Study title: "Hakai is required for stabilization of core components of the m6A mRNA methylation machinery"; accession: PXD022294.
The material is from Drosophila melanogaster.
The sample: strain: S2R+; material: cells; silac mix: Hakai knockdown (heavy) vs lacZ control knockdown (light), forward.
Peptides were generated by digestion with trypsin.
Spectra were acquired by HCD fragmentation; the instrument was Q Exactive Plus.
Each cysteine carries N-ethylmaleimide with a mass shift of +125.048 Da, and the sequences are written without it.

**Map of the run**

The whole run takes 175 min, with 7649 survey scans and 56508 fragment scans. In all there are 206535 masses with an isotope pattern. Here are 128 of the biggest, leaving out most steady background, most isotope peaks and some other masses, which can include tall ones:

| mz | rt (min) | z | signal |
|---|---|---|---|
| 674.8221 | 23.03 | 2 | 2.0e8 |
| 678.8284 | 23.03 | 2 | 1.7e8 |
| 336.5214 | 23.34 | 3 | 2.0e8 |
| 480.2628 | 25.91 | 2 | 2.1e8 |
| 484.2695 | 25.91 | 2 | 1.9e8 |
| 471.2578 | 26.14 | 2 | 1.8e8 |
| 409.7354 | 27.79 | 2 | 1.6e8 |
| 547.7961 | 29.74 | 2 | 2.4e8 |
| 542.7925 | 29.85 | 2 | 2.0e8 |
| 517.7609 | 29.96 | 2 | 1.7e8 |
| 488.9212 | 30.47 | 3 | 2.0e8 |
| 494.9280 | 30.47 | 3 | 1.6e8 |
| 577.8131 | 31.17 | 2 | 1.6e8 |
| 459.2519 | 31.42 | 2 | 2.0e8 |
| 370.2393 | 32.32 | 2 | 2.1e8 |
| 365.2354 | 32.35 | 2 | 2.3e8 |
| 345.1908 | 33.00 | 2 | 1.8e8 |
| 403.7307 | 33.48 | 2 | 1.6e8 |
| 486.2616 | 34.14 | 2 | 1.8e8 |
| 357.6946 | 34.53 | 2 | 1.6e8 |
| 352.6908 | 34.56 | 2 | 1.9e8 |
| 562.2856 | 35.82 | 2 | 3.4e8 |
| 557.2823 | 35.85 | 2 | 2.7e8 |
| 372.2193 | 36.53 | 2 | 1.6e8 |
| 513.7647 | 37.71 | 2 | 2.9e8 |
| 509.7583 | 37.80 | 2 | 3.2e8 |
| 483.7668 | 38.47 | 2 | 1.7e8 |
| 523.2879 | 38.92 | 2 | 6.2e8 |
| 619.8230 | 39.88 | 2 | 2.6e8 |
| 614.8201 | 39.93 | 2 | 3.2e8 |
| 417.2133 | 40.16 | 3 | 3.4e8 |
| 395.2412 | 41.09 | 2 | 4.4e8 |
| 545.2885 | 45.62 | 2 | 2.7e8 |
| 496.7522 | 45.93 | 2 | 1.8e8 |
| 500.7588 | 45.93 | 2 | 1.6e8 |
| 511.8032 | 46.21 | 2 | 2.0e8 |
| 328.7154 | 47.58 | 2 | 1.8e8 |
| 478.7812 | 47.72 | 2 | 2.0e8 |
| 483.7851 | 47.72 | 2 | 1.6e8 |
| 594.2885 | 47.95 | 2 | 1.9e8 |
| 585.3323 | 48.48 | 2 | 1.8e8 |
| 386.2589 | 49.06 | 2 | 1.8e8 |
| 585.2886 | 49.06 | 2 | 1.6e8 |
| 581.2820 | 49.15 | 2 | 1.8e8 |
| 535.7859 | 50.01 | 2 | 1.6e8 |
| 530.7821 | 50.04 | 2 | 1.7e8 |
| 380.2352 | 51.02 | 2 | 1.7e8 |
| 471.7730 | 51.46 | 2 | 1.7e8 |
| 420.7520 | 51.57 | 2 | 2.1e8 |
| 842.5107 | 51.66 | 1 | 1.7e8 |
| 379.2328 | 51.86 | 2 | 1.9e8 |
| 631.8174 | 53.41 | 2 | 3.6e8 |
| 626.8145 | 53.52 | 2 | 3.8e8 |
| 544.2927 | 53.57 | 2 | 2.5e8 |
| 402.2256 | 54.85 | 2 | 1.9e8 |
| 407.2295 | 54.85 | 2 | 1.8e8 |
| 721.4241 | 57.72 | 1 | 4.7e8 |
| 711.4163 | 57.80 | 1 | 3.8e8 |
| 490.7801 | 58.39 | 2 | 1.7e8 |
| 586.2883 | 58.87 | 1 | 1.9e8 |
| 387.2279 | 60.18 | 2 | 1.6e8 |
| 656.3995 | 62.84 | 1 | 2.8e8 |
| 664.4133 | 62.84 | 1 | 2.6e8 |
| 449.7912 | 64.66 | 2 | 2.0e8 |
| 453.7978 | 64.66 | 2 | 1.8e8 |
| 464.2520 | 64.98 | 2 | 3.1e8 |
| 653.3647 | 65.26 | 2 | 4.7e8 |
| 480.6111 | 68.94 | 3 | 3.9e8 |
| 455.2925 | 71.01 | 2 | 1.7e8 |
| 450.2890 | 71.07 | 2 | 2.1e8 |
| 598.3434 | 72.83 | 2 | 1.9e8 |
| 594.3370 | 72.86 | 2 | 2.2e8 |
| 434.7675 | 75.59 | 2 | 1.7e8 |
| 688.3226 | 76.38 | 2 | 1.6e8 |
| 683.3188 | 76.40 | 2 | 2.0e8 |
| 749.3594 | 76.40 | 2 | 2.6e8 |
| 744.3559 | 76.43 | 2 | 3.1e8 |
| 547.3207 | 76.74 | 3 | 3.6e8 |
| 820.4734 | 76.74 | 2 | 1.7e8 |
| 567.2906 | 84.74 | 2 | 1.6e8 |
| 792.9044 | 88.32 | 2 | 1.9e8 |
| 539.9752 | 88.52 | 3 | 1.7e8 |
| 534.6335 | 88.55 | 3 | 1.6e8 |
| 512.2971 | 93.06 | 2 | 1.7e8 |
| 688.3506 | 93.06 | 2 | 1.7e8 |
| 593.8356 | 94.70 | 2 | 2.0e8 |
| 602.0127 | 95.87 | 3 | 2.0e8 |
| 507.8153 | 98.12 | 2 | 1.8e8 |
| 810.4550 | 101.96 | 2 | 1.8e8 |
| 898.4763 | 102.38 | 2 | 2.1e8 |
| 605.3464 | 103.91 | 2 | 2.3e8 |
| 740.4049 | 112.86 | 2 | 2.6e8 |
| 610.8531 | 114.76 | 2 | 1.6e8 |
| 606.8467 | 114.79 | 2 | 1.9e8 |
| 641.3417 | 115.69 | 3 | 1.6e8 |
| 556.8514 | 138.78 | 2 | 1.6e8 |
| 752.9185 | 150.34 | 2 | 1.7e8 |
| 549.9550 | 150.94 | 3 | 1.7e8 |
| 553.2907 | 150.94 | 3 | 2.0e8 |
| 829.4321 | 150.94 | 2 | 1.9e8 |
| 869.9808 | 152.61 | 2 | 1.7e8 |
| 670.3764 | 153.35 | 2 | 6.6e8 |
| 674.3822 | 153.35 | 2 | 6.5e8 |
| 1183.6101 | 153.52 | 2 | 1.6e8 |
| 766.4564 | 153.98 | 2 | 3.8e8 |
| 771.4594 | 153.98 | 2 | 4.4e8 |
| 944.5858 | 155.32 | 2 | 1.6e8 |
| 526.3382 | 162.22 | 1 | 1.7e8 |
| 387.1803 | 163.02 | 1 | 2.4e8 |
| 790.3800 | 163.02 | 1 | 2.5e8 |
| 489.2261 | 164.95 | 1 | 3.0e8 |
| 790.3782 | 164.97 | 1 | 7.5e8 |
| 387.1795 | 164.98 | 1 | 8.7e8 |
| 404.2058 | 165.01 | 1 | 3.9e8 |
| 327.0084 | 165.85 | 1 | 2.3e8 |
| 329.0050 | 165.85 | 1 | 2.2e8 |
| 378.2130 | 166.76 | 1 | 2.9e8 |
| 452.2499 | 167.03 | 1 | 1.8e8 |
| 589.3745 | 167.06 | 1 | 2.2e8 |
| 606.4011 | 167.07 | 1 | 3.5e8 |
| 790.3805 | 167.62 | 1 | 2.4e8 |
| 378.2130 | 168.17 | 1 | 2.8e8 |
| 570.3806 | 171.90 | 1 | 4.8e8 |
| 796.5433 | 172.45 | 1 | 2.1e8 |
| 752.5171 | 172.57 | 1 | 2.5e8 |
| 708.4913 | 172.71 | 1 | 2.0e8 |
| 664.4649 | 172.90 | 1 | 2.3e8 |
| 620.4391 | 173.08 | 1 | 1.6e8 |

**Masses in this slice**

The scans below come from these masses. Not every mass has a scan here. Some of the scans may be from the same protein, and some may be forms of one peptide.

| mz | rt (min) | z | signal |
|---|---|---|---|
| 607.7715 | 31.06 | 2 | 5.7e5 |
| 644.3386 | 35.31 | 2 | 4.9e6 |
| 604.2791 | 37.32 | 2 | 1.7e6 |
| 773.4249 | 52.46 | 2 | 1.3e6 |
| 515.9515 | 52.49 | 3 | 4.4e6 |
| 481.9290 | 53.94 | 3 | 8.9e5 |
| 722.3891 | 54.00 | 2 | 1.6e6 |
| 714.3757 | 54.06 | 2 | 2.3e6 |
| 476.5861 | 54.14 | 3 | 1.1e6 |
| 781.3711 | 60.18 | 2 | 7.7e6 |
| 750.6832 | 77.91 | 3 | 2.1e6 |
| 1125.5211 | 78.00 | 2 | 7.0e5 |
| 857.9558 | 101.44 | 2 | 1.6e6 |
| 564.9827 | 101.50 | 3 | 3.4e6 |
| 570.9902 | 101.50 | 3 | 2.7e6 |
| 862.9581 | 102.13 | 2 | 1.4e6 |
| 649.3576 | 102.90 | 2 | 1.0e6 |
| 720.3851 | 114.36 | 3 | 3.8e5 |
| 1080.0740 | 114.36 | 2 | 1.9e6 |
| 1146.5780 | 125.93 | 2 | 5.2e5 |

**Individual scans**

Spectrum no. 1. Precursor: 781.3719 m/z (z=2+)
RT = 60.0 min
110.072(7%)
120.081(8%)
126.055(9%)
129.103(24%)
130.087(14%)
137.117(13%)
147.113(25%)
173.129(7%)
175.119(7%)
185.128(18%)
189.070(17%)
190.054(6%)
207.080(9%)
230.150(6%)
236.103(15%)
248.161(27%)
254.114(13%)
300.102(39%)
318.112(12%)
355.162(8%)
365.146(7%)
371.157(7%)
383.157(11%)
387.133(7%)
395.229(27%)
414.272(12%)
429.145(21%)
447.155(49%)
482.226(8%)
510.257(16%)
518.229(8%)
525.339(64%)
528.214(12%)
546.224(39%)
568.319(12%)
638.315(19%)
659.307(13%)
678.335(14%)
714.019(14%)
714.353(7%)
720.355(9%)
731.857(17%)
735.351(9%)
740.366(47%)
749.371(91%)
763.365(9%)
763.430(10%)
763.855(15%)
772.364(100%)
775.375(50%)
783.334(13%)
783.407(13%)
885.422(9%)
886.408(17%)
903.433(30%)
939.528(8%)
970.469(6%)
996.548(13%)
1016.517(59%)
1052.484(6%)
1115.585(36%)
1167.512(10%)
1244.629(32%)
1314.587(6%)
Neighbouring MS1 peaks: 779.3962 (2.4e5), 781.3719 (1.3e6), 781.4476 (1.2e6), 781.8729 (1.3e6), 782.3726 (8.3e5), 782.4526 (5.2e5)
Interpreted peaks: nothing assigned
Rank 1: not identified

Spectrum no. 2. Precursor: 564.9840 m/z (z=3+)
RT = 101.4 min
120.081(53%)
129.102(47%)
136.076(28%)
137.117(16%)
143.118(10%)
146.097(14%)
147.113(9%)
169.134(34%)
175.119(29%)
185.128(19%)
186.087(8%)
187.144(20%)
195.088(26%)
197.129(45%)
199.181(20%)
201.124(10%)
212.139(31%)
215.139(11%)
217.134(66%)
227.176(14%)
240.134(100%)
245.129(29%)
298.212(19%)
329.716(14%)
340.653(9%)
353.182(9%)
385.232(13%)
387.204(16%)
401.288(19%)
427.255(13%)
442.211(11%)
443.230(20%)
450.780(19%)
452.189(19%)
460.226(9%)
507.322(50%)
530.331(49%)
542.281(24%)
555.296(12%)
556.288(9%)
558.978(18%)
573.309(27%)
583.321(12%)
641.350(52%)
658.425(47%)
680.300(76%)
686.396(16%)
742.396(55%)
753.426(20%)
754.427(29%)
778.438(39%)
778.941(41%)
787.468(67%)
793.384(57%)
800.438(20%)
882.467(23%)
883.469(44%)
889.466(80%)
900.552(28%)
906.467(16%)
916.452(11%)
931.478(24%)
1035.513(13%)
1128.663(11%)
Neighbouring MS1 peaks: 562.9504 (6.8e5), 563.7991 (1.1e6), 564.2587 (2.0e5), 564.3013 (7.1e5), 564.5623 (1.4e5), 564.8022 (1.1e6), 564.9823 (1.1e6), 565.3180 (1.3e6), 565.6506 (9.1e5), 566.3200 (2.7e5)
Interpreted peaks: [(175.119, "y1"), (401.288, "y3"), (530.331, "y4"), (658.425, "y5"), (329.716, "y5++"), (787.468, "y6"), (900.552, "y7"), (450.780, "y7++"), (507.322, "y8++"), (1128.663, "y9"), (778.438, "y13++"), (195.088, "b2"), (452.189, "b4"), (680.300, "b6"), (340.653, "b6++"), (793.384, "b7"), (906.467, "b8"), (1035.513, "b9"), (385.232, "y6-H2O++"), (558.978, "precursor-H2O+++"), (778.941, "y13++ iso1")]
Rank 1: HGQEIDLLEKELIR
How sure: 99%
Other contenders: none
From: Lamin Dm0 (Lam, P08928)

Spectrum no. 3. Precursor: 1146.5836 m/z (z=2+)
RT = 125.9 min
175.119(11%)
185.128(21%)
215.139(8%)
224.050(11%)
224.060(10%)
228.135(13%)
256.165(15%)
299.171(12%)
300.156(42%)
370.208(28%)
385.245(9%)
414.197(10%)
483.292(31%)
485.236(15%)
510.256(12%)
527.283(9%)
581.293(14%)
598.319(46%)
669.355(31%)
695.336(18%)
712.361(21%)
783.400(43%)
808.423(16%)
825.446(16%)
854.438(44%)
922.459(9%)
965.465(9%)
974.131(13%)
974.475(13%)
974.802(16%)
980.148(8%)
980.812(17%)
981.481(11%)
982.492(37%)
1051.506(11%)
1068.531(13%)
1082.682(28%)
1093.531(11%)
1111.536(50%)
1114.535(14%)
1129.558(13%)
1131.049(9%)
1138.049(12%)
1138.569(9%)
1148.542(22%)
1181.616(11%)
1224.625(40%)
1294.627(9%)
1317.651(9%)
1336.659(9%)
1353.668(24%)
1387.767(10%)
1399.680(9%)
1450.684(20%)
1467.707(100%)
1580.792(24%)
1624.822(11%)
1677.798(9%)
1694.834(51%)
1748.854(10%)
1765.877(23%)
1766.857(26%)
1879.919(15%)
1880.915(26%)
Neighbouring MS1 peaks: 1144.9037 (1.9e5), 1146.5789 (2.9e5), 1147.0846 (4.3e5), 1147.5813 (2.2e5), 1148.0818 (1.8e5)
Interpreted peaks: [(185.128, "y1"), (256.165, "y2"), (370.208, "y3"), (483.292, "y4"), (669.355, "y6"), (783.400, "y7"), (854.438, "y8"), (982.492, "y9"), (1111.536, "y10"), (1224.625, "y11"), (1353.668, "y12"), (1467.707, "y13"), (1580.792, "y14"), (1765.877, "y16"), (1879.919, "y17"), (300.156, "b3"), (527.283, "b5"), (598.319, "b6"), (712.361, "b7"), (825.446, "b8"), (1068.531, "b10"), (1181.616, "b11"), (1694.834, "b16"), (965.465, "y9-NH3"), (1093.531, "y10-H2O"), (1450.684, "y13-NH3"), (1748.854, "y16-NH3"), (510.256, "b5-NH3"), (581.293, "b6-NH3"), (695.336, "b7-NH3"), (808.423, "b8-NH3"), (922.459, "b9-NH3"), (1051.506, "b10-NH3"), (1677.798, "b16-NH3"), (228.135, "int LN"), (299.171, "int ALN"), (414.197, "int DALN"), (1880.915, "y17 iso1")]
Rank 1: IDALNANINELEQANADLNAR(+10.01)
How sure: 99%
Other contenders: none
From: Lamin Dm0 (Lam, P08928)

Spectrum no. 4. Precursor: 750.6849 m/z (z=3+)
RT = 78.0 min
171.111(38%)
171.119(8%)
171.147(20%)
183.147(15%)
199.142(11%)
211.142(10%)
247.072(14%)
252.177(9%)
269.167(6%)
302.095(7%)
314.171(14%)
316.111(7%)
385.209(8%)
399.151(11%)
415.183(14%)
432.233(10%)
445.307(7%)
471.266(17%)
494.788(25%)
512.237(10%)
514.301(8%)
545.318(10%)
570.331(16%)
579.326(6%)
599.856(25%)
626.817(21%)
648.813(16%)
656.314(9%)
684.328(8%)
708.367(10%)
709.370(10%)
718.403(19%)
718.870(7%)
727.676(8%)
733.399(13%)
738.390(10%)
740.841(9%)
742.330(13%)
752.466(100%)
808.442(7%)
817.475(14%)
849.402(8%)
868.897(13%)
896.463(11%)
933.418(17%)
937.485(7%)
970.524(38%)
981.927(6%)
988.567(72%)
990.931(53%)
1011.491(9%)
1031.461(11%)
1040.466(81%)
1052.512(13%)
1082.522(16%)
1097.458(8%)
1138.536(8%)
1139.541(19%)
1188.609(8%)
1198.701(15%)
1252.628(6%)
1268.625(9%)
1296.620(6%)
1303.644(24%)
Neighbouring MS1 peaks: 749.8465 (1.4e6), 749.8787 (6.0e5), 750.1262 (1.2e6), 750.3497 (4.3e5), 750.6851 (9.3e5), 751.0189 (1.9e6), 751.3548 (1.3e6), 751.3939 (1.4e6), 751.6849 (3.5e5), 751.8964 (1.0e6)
Interpreted peaks: [(471.266, "y5"), (570.331, "y6"), (733.399, "y7"), (896.463, "y8"), (1011.491, "y9"), (1082.522, "y10"), (1268.625, "y12"), (868.897, "y16++"), (933.418, "y17++"), (990.931, "y18++"), (1040.466, "y19++"), (171.111, "b2"), (385.209, "b4"), (981.927, "y18-H2O++"), (1031.461, "y19-H2O++"), (314.171, "int VVD")]
Rank 1: AVVDESEDHSVADYYVSASAK(+8.01)
How sure: 99%
Other contenders: none
From: Lamin Dm0 (Lam, P08928)

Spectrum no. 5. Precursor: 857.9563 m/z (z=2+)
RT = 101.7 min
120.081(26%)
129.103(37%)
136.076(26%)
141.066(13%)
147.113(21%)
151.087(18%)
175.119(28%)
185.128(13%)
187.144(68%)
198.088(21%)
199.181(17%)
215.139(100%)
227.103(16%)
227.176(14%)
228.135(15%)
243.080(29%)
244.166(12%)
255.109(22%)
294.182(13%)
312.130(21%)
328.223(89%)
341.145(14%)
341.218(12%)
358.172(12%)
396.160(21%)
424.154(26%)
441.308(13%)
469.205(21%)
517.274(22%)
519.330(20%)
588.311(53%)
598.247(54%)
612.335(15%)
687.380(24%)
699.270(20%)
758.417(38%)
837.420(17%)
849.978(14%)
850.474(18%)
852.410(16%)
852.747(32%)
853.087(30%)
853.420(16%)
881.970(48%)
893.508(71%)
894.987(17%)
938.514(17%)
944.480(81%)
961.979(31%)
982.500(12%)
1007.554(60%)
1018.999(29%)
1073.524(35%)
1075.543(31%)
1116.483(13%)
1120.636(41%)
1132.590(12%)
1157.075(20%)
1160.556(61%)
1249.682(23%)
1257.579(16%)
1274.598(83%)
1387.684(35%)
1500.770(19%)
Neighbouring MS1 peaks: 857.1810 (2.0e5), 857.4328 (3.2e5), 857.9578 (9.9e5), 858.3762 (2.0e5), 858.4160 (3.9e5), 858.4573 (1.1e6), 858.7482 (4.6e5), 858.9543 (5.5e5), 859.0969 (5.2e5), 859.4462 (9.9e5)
Interpreted peaks: [(175.119, "y1"), (517.274, "y4"), (588.311, "y5"), (687.380, "y6"), (758.417, "y7"), (944.480, "y9"), (1073.524, "y10"), (1160.556, "y11"), (1274.598, "y12"), (1387.684, "y13"), (1500.770, "y14"), (215.139, "b2"), (328.223, "b3"), (441.308, "b4"), (1257.579, "y12-NH3"), (187.144, "a2"), (199.181, "int IL-CO"), (227.176, "int IL"), (228.135, "int LN"), (341.218, "int LLN")]
Rank 1: TILLNSEGEAVANLDR
How sure: 99%
Other contenders: none
From: Lamin Dm0 (Lam, P08928)

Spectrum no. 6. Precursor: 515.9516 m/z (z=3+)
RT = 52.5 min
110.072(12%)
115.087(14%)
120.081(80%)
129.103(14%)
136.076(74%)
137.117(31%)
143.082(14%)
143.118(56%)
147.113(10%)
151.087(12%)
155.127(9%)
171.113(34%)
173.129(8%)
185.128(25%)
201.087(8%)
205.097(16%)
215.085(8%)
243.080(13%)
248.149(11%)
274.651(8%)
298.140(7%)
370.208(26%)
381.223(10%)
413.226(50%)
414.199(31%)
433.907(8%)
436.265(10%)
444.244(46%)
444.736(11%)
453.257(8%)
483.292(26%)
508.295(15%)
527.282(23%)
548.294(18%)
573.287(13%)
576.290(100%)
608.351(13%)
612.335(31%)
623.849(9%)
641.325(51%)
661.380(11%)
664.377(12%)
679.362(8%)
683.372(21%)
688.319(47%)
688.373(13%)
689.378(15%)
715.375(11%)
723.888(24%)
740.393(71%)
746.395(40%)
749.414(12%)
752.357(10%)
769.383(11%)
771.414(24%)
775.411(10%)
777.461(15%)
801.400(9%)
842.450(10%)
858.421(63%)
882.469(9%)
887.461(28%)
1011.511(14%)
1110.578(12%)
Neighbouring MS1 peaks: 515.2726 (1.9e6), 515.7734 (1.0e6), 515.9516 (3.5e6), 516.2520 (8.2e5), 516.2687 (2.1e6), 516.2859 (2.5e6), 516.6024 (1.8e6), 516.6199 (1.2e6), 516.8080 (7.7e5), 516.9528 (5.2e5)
Interpreted peaks: [(185.128, "y1"), (414.199, "y3"), (527.282, "y4"), (641.325, "y5"), (769.383, "y6"), (882.469, "y7"), (1011.511, "y8"), (1110.578, "y9"), (688.373, "y11++"), (723.888, "y12++"), (171.113, "b2"), (436.265, "b4"), (664.377, "b6"), (777.461, "b7"), (623.849, "b11++"), (752.357, "y6-NH3"), (679.362, "y11-H2O++"), (715.375, "y12-NH3++"), (143.118, "a2")]
Rank 1: VAEK(+8.01)VELQNLNDR(+10.01)
How sure: 99%
Other contenders: none
From: Lamin Dm0 (Lam, P08928)

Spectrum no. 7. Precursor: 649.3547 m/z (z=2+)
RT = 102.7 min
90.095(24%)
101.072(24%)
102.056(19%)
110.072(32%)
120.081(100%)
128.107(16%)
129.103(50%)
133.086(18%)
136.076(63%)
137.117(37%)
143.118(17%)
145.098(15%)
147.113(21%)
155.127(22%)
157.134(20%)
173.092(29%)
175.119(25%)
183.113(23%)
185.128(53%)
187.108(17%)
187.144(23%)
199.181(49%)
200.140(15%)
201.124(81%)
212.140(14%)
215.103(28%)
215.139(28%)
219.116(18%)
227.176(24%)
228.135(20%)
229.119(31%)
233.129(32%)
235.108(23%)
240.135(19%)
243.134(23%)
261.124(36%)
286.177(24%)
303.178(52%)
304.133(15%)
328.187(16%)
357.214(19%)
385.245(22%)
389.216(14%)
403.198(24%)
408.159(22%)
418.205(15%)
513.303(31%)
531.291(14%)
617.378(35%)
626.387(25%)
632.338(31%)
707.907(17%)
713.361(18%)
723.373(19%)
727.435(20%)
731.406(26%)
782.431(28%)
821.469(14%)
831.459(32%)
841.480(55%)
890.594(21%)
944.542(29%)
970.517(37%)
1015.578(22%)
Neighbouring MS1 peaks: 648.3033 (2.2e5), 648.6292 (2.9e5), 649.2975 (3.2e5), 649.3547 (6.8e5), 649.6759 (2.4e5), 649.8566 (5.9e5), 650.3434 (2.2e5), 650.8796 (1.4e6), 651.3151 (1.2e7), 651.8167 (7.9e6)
Interpreted peaks: [(185.128, "y1"), (385.245, "y3"), (513.303, "y4"), (626.387, "y5"), (727.435, "y6"), (841.480, "y7"), (970.517, "y8"), (215.103, "b2"), (328.187, "b3"), (187.108, "a2"), (101.072, "imm Q"), (102.056, "imm E")]
Rank 1: VDLENTIQSLR(+10.01)
How sure: 99%
Other contenders: none
From: Lamin Dm0 (Lam, P08928)

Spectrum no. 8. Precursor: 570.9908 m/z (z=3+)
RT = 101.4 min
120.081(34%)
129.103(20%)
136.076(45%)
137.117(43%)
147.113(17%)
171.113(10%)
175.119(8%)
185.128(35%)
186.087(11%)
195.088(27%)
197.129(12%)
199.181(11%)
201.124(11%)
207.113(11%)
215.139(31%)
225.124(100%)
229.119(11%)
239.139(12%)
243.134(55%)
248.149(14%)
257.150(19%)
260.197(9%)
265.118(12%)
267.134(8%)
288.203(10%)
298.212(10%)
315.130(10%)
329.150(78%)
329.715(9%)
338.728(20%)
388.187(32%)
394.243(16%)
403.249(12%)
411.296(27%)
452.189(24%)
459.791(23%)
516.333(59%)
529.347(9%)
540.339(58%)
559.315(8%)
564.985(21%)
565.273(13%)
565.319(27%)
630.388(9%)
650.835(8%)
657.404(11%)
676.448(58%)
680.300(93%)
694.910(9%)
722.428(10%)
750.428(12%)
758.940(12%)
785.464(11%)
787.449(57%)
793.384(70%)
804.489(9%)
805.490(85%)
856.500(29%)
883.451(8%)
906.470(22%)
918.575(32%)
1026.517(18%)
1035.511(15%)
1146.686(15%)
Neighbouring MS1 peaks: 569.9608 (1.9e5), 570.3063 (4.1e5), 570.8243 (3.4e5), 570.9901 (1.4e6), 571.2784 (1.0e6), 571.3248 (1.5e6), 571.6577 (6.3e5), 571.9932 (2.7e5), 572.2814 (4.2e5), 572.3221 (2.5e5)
Compared with scan 2, this peptide measures about 18.02 Da heavier. Shared peaks include that scan's b2, b4, b6, b7, b8 and b9. Moved by the same mass, divided by the ion's charge: that scan's y5 to 676.448, y5++ to 338.728, y6 to 805.490, y7 to 918.575, y7++ to 459.791.
Interpreted peaks: [(185.128, "y1"), (298.212, "y2"), (411.296, "y3"), (540.339, "y4"), (676.448, "y5"), (338.728, "y5++"), (805.490, "y6"), (403.249, "y6++"), (918.575, "y7"), (459.791, "y7++"), (516.333, "y8++"), (1146.686, "y9"), (630.388, "y10++"), (694.910, "y11++"), (758.940, "y12++"), (787.449, "y13++"), (195.088, "b2"), (452.189, "b4"), (565.273, "b5"), (680.300, "b6"), (793.384, "b7"), (906.470, "b8"), (1035.511, "b9"), (650.835, "b11++"), (394.243, "y6-H2O++"), (750.428, "y12-NH3++"), (388.187, "b7-H2O++"), (564.985, "precursor-H2O+++"), (565.319, "precursor-NH3+++"), (186.087, "int GQ"), (201.124, "int ID-CO"), (215.139, "int EI-CO"), (225.124, "int EI-H2O"), (229.119, "int ID"), (243.134, "int EI"), (315.130, "int GQE")]
Rank 1: HGQEIDLLEK(+8.01)ELIR(+10.01)
How sure: 99%
Other contenders: none
From: Lamin Dm0 (Lam, P08928)

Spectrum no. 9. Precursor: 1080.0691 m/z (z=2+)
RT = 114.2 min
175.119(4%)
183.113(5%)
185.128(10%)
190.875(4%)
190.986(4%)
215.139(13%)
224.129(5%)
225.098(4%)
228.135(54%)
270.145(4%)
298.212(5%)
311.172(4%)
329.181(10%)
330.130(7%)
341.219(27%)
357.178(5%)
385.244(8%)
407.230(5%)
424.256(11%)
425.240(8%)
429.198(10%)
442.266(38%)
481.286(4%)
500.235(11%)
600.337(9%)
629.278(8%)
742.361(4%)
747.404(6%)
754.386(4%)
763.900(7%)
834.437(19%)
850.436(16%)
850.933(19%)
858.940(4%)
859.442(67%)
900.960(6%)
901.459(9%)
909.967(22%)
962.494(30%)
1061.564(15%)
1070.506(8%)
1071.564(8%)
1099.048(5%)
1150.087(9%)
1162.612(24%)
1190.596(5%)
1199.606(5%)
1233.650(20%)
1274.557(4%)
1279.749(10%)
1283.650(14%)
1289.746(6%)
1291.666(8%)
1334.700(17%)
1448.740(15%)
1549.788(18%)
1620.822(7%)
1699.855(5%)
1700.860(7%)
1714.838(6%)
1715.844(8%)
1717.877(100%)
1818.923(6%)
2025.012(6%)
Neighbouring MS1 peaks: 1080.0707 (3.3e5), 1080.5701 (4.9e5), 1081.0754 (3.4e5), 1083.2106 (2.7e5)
Interpreted peaks: [(185.128, "y1"), (298.212, "y2"), (385.244, "y3"), (600.337, "y5"), (747.404, "y6"), (834.437, "y7"), (962.494, "y8"), (1061.564, "y9"), (1162.612, "y10"), (1233.650, "y11"), (1334.700, "y12"), (1448.740, "y13"), (1549.788, "y14"), (1620.822, "y15"), (1717.877, "y16"), (859.442, "y16++"), (1818.923, "y17"), (909.967, "y17++"), (228.135, "b2"), (341.219, "b3"), (442.266, "b4"), (1699.855, "y16-H2O"), (1700.860, "y16-NH3"), (850.436, "y16-H2O++"), (850.933, "y16-NH3++"), (900.960, "y17-H2O++"), (901.459, "y17-NH3++"), (424.256, "b4-H2O"), (425.240, "b4-NH3"), (1071.564, "precursor-NH3++"), (215.139, "int IT"), (270.145, "int TPA"), (311.172, "int NIT-H2O"), (329.181, "int NIT")]
Rank 1: LNITPATNTATVQSFSQSLR(+10.01)
How sure: 99%
Other contenders: none
From: Lamin Dm0 (Lam, P08928)

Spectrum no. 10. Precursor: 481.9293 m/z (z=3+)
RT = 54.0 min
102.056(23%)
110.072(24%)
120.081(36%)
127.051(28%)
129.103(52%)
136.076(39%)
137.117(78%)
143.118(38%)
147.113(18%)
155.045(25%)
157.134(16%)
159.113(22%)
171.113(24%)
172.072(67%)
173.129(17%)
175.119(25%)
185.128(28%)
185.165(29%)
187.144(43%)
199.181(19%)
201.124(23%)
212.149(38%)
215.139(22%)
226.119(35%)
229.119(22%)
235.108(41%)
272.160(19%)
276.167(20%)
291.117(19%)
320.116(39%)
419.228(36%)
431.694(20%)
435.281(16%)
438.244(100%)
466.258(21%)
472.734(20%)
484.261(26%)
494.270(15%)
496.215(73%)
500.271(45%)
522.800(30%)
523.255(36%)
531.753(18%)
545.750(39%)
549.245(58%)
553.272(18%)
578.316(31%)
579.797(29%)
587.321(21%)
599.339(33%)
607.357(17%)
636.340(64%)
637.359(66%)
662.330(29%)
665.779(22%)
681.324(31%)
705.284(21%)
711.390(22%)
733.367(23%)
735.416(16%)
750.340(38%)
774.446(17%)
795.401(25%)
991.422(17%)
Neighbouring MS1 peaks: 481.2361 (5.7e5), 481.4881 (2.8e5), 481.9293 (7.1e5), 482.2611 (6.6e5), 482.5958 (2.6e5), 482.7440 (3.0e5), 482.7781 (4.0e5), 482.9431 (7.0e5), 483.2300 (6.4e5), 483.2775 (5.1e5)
Interpreted peaks: [(212.149, "y2"), (438.244, "y4"), (553.272, "y5"), (795.401, "y7"), (466.258, "y8++"), (522.800, "y9++"), (587.321, "y10++"), (172.072, "b2"), (137.117, "y1-H2O"), (578.316, "y10-H2O++"), (155.045, "b2-NH3"), (102.056, "imm E")]
Rank 1: GNVEIK(+8.01)EIDPEGK(+8.01)
How sure: 99%
Other contenders: none
From: Lamin Dm0 (Lam, P08928)

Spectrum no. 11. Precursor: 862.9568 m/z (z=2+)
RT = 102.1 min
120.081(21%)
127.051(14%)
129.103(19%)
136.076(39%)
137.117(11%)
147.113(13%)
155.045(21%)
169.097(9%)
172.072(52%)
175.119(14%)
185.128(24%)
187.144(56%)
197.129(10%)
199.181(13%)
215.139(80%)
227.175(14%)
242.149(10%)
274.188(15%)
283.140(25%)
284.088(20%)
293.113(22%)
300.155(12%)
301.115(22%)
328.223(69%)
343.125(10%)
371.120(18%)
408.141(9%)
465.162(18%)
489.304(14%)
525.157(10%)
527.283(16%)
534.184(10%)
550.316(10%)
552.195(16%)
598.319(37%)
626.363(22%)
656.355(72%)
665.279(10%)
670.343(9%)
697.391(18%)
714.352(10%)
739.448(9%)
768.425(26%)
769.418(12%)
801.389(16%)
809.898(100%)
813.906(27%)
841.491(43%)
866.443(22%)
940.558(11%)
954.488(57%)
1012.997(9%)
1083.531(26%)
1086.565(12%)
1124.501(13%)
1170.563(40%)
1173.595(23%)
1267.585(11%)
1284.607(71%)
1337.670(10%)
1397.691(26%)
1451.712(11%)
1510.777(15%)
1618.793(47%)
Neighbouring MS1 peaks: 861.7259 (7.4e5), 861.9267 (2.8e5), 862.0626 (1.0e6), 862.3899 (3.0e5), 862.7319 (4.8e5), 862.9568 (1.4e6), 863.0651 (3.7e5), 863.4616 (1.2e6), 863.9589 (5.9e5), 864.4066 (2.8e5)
Compared with scan 5, this peptide measures about 10.00 Da heavier. The peaks in common include that scan's b2 and b3. Shifted by that mass: that scan's y4 to 527.283, y5 to 598.319, y6 to 697.391, y7 to 768.425, y9 to 954.488.
Interpreted peaks: [(185.128, "y1"), (300.155, "y2"), (527.283, "y4"), (598.319, "y5"), (697.391, "y6"), (768.425, "y7"), (954.488, "y9"), (1083.531, "y10"), (1170.563, "y11"), (1284.607, "y12"), (1397.691, "y13"), (1510.777, "y14"), (215.139, "b2"), (328.223, "b3"), (1267.585, "y12-NH3"), (197.129, "b2-H2O"), (187.144, "a2"), (242.149, "int AVA")]
Rank 1: TILLNSEGEAVANLDR(+10.01)
How sure: 99%
Other contenders: none
From: Lamin Dm0 (Lam, P08928)

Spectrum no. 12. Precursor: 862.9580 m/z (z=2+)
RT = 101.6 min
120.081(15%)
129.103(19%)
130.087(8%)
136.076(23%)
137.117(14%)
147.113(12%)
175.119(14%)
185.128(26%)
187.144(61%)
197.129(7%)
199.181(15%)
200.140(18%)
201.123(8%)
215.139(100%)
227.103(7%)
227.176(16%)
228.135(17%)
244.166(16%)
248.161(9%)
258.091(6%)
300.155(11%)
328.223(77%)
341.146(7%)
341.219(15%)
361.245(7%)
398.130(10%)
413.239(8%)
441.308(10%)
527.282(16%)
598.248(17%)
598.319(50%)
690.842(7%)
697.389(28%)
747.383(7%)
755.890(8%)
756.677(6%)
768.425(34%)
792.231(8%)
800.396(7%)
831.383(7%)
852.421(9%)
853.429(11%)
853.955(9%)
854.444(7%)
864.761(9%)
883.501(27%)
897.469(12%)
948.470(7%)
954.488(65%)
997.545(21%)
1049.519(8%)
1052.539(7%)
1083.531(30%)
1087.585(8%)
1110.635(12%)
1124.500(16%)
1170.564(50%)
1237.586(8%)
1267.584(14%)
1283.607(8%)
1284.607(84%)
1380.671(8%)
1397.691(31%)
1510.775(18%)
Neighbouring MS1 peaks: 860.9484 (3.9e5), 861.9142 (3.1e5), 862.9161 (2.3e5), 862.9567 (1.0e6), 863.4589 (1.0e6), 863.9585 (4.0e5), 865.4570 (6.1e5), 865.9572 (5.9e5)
Same precursor as scan 11. Recurring here: scan 11's y6, y7, y9, y10, y11, y12, y13 and y14.
Interpreted peaks: [(185.128, "y1"), (300.155, "y2"), (413.239, "y3"), (527.282, "y4"), (598.319, "y5"), (697.389, "y6"), (768.425, "y7"), (897.469, "y8"), (954.488, "y9"), (1083.531, "y10"), (1170.564, "y11"), (1284.607, "y12"), (1397.691, "y13"), (1510.775, "y14"), (755.890, "y14++"), (215.139, "b2"), (328.223, "b3"), (441.308, "b4"), (1267.584, "y12-NH3"), (1380.671, "y13-NH3"), (690.842, "y13-NH3++"), (747.383, "y14-NH3++"), (197.129, "b2-H2O"), (187.144, "a2"), (853.955, "precursor-H2O++"), (854.444, "precursor-NH3++"), (199.181, "int IL-CO"), (200.140, "int LN-CO"), (227.176, "int IL"), (228.135, "int LN"), (341.219, "int LLN")]
Rank 1: TILLNSEGEAVANLDR(+10.01)
How sure: 99%
Other contenders: none
From: Lamin Dm0 (Lam, P08928)

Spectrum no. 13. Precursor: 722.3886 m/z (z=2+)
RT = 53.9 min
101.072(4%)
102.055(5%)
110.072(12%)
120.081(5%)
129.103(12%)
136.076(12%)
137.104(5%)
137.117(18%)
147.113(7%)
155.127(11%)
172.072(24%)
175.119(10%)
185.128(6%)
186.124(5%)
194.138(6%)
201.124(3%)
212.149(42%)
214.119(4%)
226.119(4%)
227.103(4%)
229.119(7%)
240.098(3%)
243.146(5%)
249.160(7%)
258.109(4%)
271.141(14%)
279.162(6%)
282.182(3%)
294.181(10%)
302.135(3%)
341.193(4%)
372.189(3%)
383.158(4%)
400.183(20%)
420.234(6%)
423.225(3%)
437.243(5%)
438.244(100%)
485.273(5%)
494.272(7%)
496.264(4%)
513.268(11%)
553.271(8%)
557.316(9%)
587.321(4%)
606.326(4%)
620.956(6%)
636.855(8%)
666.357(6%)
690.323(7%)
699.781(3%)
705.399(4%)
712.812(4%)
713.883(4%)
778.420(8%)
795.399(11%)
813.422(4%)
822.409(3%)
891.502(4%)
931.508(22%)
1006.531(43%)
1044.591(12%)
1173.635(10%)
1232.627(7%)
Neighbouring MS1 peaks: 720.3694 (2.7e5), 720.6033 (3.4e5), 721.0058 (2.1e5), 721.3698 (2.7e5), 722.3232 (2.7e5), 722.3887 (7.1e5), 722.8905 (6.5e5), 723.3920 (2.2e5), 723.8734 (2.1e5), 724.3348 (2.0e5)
The same neutral mass as scan 10, at another charge and at about the same time. The peaks in common include scan 10's b2, y2, y4, y5, y7 and y10++.
Interpreted peaks: [(155.127, "y1"), (212.149, "y2"), (341.193, "y3"), (438.244, "y4"), (553.271, "y5"), (666.357, "y6"), (795.399, "y7"), (931.508, "y8"), (1044.591, "y9"), (1173.635, "y10"), (587.321, "y10++"), (636.855, "y11++"), (172.072, "b2"), (271.141, "b3"), (400.183, "b4"), (513.268, "b5"), (778.420, "b7"), (891.502, "b8"), (1006.531, "b9"), (1232.627, "b11"), (137.117, "y1-H2O"), (194.138, "y2-H2O"), (420.234, "y4-H2O"), (383.158, "b4-NH3"), (243.146, "a3"), (372.189, "a4"), (485.273, "a5"), (186.124, "int NV-CO"), (201.124, "int VE-CO"), (214.119, "int NV"), (227.103, "int PE"), (229.119, "int VE"), (494.272, "int K(+8.01)EID"), (102.055, "imm E")]
Rank 1: GNVEIK(+8.01)EIDPEGK(+8.01)
How sure: 99%
Other contenders: none
From: Lamin Dm0 (Lam, P08928)

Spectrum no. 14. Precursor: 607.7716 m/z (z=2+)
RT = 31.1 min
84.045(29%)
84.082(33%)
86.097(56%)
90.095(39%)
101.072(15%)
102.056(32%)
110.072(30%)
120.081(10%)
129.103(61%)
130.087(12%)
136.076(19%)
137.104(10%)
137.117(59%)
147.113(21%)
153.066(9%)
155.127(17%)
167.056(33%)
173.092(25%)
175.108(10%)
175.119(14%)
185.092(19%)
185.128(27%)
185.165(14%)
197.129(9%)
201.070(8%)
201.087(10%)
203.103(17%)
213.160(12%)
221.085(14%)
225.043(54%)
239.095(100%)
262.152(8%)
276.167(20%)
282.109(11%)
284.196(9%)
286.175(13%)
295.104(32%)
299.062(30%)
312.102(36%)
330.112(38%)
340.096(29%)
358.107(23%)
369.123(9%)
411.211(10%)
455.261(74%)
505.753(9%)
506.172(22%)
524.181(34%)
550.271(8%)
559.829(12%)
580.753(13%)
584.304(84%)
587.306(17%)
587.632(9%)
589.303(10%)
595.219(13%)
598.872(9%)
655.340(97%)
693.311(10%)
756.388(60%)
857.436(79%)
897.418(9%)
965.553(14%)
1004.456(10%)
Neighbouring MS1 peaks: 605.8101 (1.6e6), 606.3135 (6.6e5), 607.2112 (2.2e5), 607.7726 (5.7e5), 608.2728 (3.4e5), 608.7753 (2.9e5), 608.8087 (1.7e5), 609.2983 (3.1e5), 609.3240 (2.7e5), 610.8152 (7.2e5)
Interpreted peaks: [(185.128, "y1"), (284.196, "y2"), (455.261, "y4"), (584.304, "y5"), (655.340, "y6"), (756.388, "y7"), (857.436, "y8"), (358.107, "b2"), (340.096, "b2-H2O"), (102.056, "a1"), (330.112, "a2"), (84.045, "imm E-H2O")]
Rank 1: ECTTAEGNVR(+10.01)
How sure: 99%
Other contenders: none
From: Lamin Dm0 (Lam, P08928)

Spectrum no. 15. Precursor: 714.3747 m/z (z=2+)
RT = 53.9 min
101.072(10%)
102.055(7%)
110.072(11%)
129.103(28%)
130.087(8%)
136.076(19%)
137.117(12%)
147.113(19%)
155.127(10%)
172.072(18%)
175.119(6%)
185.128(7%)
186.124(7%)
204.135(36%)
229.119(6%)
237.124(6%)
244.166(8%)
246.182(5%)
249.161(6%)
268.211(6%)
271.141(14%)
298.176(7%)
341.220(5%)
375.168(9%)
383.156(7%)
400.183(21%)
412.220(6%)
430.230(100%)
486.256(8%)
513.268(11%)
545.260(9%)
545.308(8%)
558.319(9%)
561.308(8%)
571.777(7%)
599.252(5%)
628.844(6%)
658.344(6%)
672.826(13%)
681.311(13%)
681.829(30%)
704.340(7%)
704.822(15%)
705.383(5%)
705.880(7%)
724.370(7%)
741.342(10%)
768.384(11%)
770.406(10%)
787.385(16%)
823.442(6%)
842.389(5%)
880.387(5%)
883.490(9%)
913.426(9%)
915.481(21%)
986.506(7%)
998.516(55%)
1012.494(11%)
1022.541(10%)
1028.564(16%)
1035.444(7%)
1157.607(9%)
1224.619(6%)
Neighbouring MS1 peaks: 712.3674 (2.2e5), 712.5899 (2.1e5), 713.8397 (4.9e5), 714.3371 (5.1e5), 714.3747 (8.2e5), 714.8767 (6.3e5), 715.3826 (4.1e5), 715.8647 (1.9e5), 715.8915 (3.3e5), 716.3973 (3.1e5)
Against scan 13, the neutral mass is about 16.03 Da lighter. The peaks in common include scan 13's b2, b3, b4 and b5. Shifted by that mass, divided by the ion's charge: that scan's y8 to 915.481, y9 to 1028.564, y10 to 1157.607, y11++ to 628.844.
Interpreted peaks: [(147.113, "y1"), (204.135, "y2"), (430.230, "y4"), (545.260, "y5"), (658.344, "y6"), (787.385, "y7"), (915.481, "y8"), (1028.564, "y9"), (1157.607, "y10"), (628.844, "y11++"), (172.072, "b2"), (271.141, "b3"), (400.183, "b4"), (513.268, "b5"), (770.406, "b7"), (883.490, "b8"), (998.516, "b9"), (1224.619, "b11"), (129.103, "y1-H2O"), (130.087, "y1-NH3"), (186.124, "y2-H2O"), (412.220, "y4-H2O"), (383.156, "b4-NH3"), (229.119, "int VE"), (486.256, "int KEID"), (102.055, "imm E")]
Rank 1: GNVEIKEIDPEGK
How sure: 99%
Other contenders: none
From: Lamin Dm0 (Lam, P08928)

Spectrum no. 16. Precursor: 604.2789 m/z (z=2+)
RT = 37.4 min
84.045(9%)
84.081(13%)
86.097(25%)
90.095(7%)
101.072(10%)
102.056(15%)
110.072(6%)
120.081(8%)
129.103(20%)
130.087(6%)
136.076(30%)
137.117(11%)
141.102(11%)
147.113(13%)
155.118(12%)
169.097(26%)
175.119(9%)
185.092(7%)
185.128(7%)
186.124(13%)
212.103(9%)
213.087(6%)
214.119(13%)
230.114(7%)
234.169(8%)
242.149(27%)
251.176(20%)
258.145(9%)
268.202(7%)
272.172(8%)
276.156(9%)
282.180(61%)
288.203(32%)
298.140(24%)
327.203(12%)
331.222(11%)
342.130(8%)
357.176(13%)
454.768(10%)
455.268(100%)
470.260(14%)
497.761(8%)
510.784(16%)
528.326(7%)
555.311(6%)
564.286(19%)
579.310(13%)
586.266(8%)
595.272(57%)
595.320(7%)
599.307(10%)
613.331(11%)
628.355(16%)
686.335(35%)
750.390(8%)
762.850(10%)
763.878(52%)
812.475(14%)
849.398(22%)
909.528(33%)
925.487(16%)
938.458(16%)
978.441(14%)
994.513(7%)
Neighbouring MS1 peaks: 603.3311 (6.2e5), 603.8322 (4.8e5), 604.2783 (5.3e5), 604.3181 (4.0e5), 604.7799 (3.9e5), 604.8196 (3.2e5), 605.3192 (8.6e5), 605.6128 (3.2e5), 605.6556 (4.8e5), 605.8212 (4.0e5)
Interpreted peaks: [(185.128, "y1"), (242.149, "y2"), (357.176, "y3"), (470.260, "y4"), (599.307, "y5"), (686.335, "y6"), (849.398, "y7"), (978.441, "y8"), (230.114, "b2"), (212.103, "b2-H2O"), (213.087, "b2-NH3"), (342.130, "b3-NH3"), (101.072, "a1"), (595.272, "precursor-H2O++"), (84.045, "imm E-H2O"), (86.097, "imm L/I"), (102.056, "imm E"), (136.076, "imm Y")]
Rank 1: QTEYSEIDGR(+10.01)
How sure: 99%
Other contenders: none
From: Lamin Dm0 (Lam, P08928)

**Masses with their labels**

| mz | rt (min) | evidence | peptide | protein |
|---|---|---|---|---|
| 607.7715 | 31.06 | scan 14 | ECTTAEGNVR(+10.01) | Lam |
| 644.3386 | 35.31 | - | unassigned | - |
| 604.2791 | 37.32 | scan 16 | QTEYSEIDGR(+10.01) | Lam |
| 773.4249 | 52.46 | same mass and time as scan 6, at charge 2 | VAEK(+8.01)VELQNLNDR(+10.01) | Lam |
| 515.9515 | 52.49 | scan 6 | VAEK(+8.01)VELQNLNDR(+10.01) | Lam |
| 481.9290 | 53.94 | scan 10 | GNVEIK(+8.01)EIDPEGK(+8.01) | Lam |
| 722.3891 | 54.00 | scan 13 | GNVEIK(+8.01)EIDPEGK(+8.01) | Lam |
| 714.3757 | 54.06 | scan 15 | GNVEIKEIDPEGK | Lam |
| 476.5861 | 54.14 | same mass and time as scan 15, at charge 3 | GNVEIKEIDPEGK | Lam |
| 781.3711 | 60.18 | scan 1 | unassigned | - |
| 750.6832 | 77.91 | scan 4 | AVVDESEDHSVADYYVSASAK(+8.01) | Lam |
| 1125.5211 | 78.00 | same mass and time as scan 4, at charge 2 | AVVDESEDHSVADYYVSASAK(+8.01) | Lam |
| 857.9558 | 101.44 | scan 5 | TILLNSEGEAVANLDR | Lam |
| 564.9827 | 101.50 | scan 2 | HGQEIDLLEKELIR | Lam |
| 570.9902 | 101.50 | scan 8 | HGQEIDLLEK(+8.01)ELIR(+10.01) | Lam |
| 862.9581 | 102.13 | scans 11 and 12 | TILLNSEGEAVANLDR(+10.01) | Lam |
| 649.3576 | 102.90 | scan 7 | VDLENTIQSLR(+10.01) | Lam |
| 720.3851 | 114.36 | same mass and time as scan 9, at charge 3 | LNITPATNTATVQSFSQSLR(+10.01) | Lam |
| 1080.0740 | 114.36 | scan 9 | LNITPATNTATVQSFSQSLR(+10.01) | Lam |
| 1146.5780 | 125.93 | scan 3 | IDALNANINELEQANADLNAR(+10.01) | Lam |

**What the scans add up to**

- Scans 2, 3, 4, 5, 6, 7, 8, 9, 10, 11, 12, 13, 14, 15 and 16: 10 peptides of Lamin Dm0 (Lam, P08928). These scans cover residues 52-64, 149-158, 214-224, 246-255, 322-342, 357-370, 410-429, 450-483 and 561-576 of its 622 residues.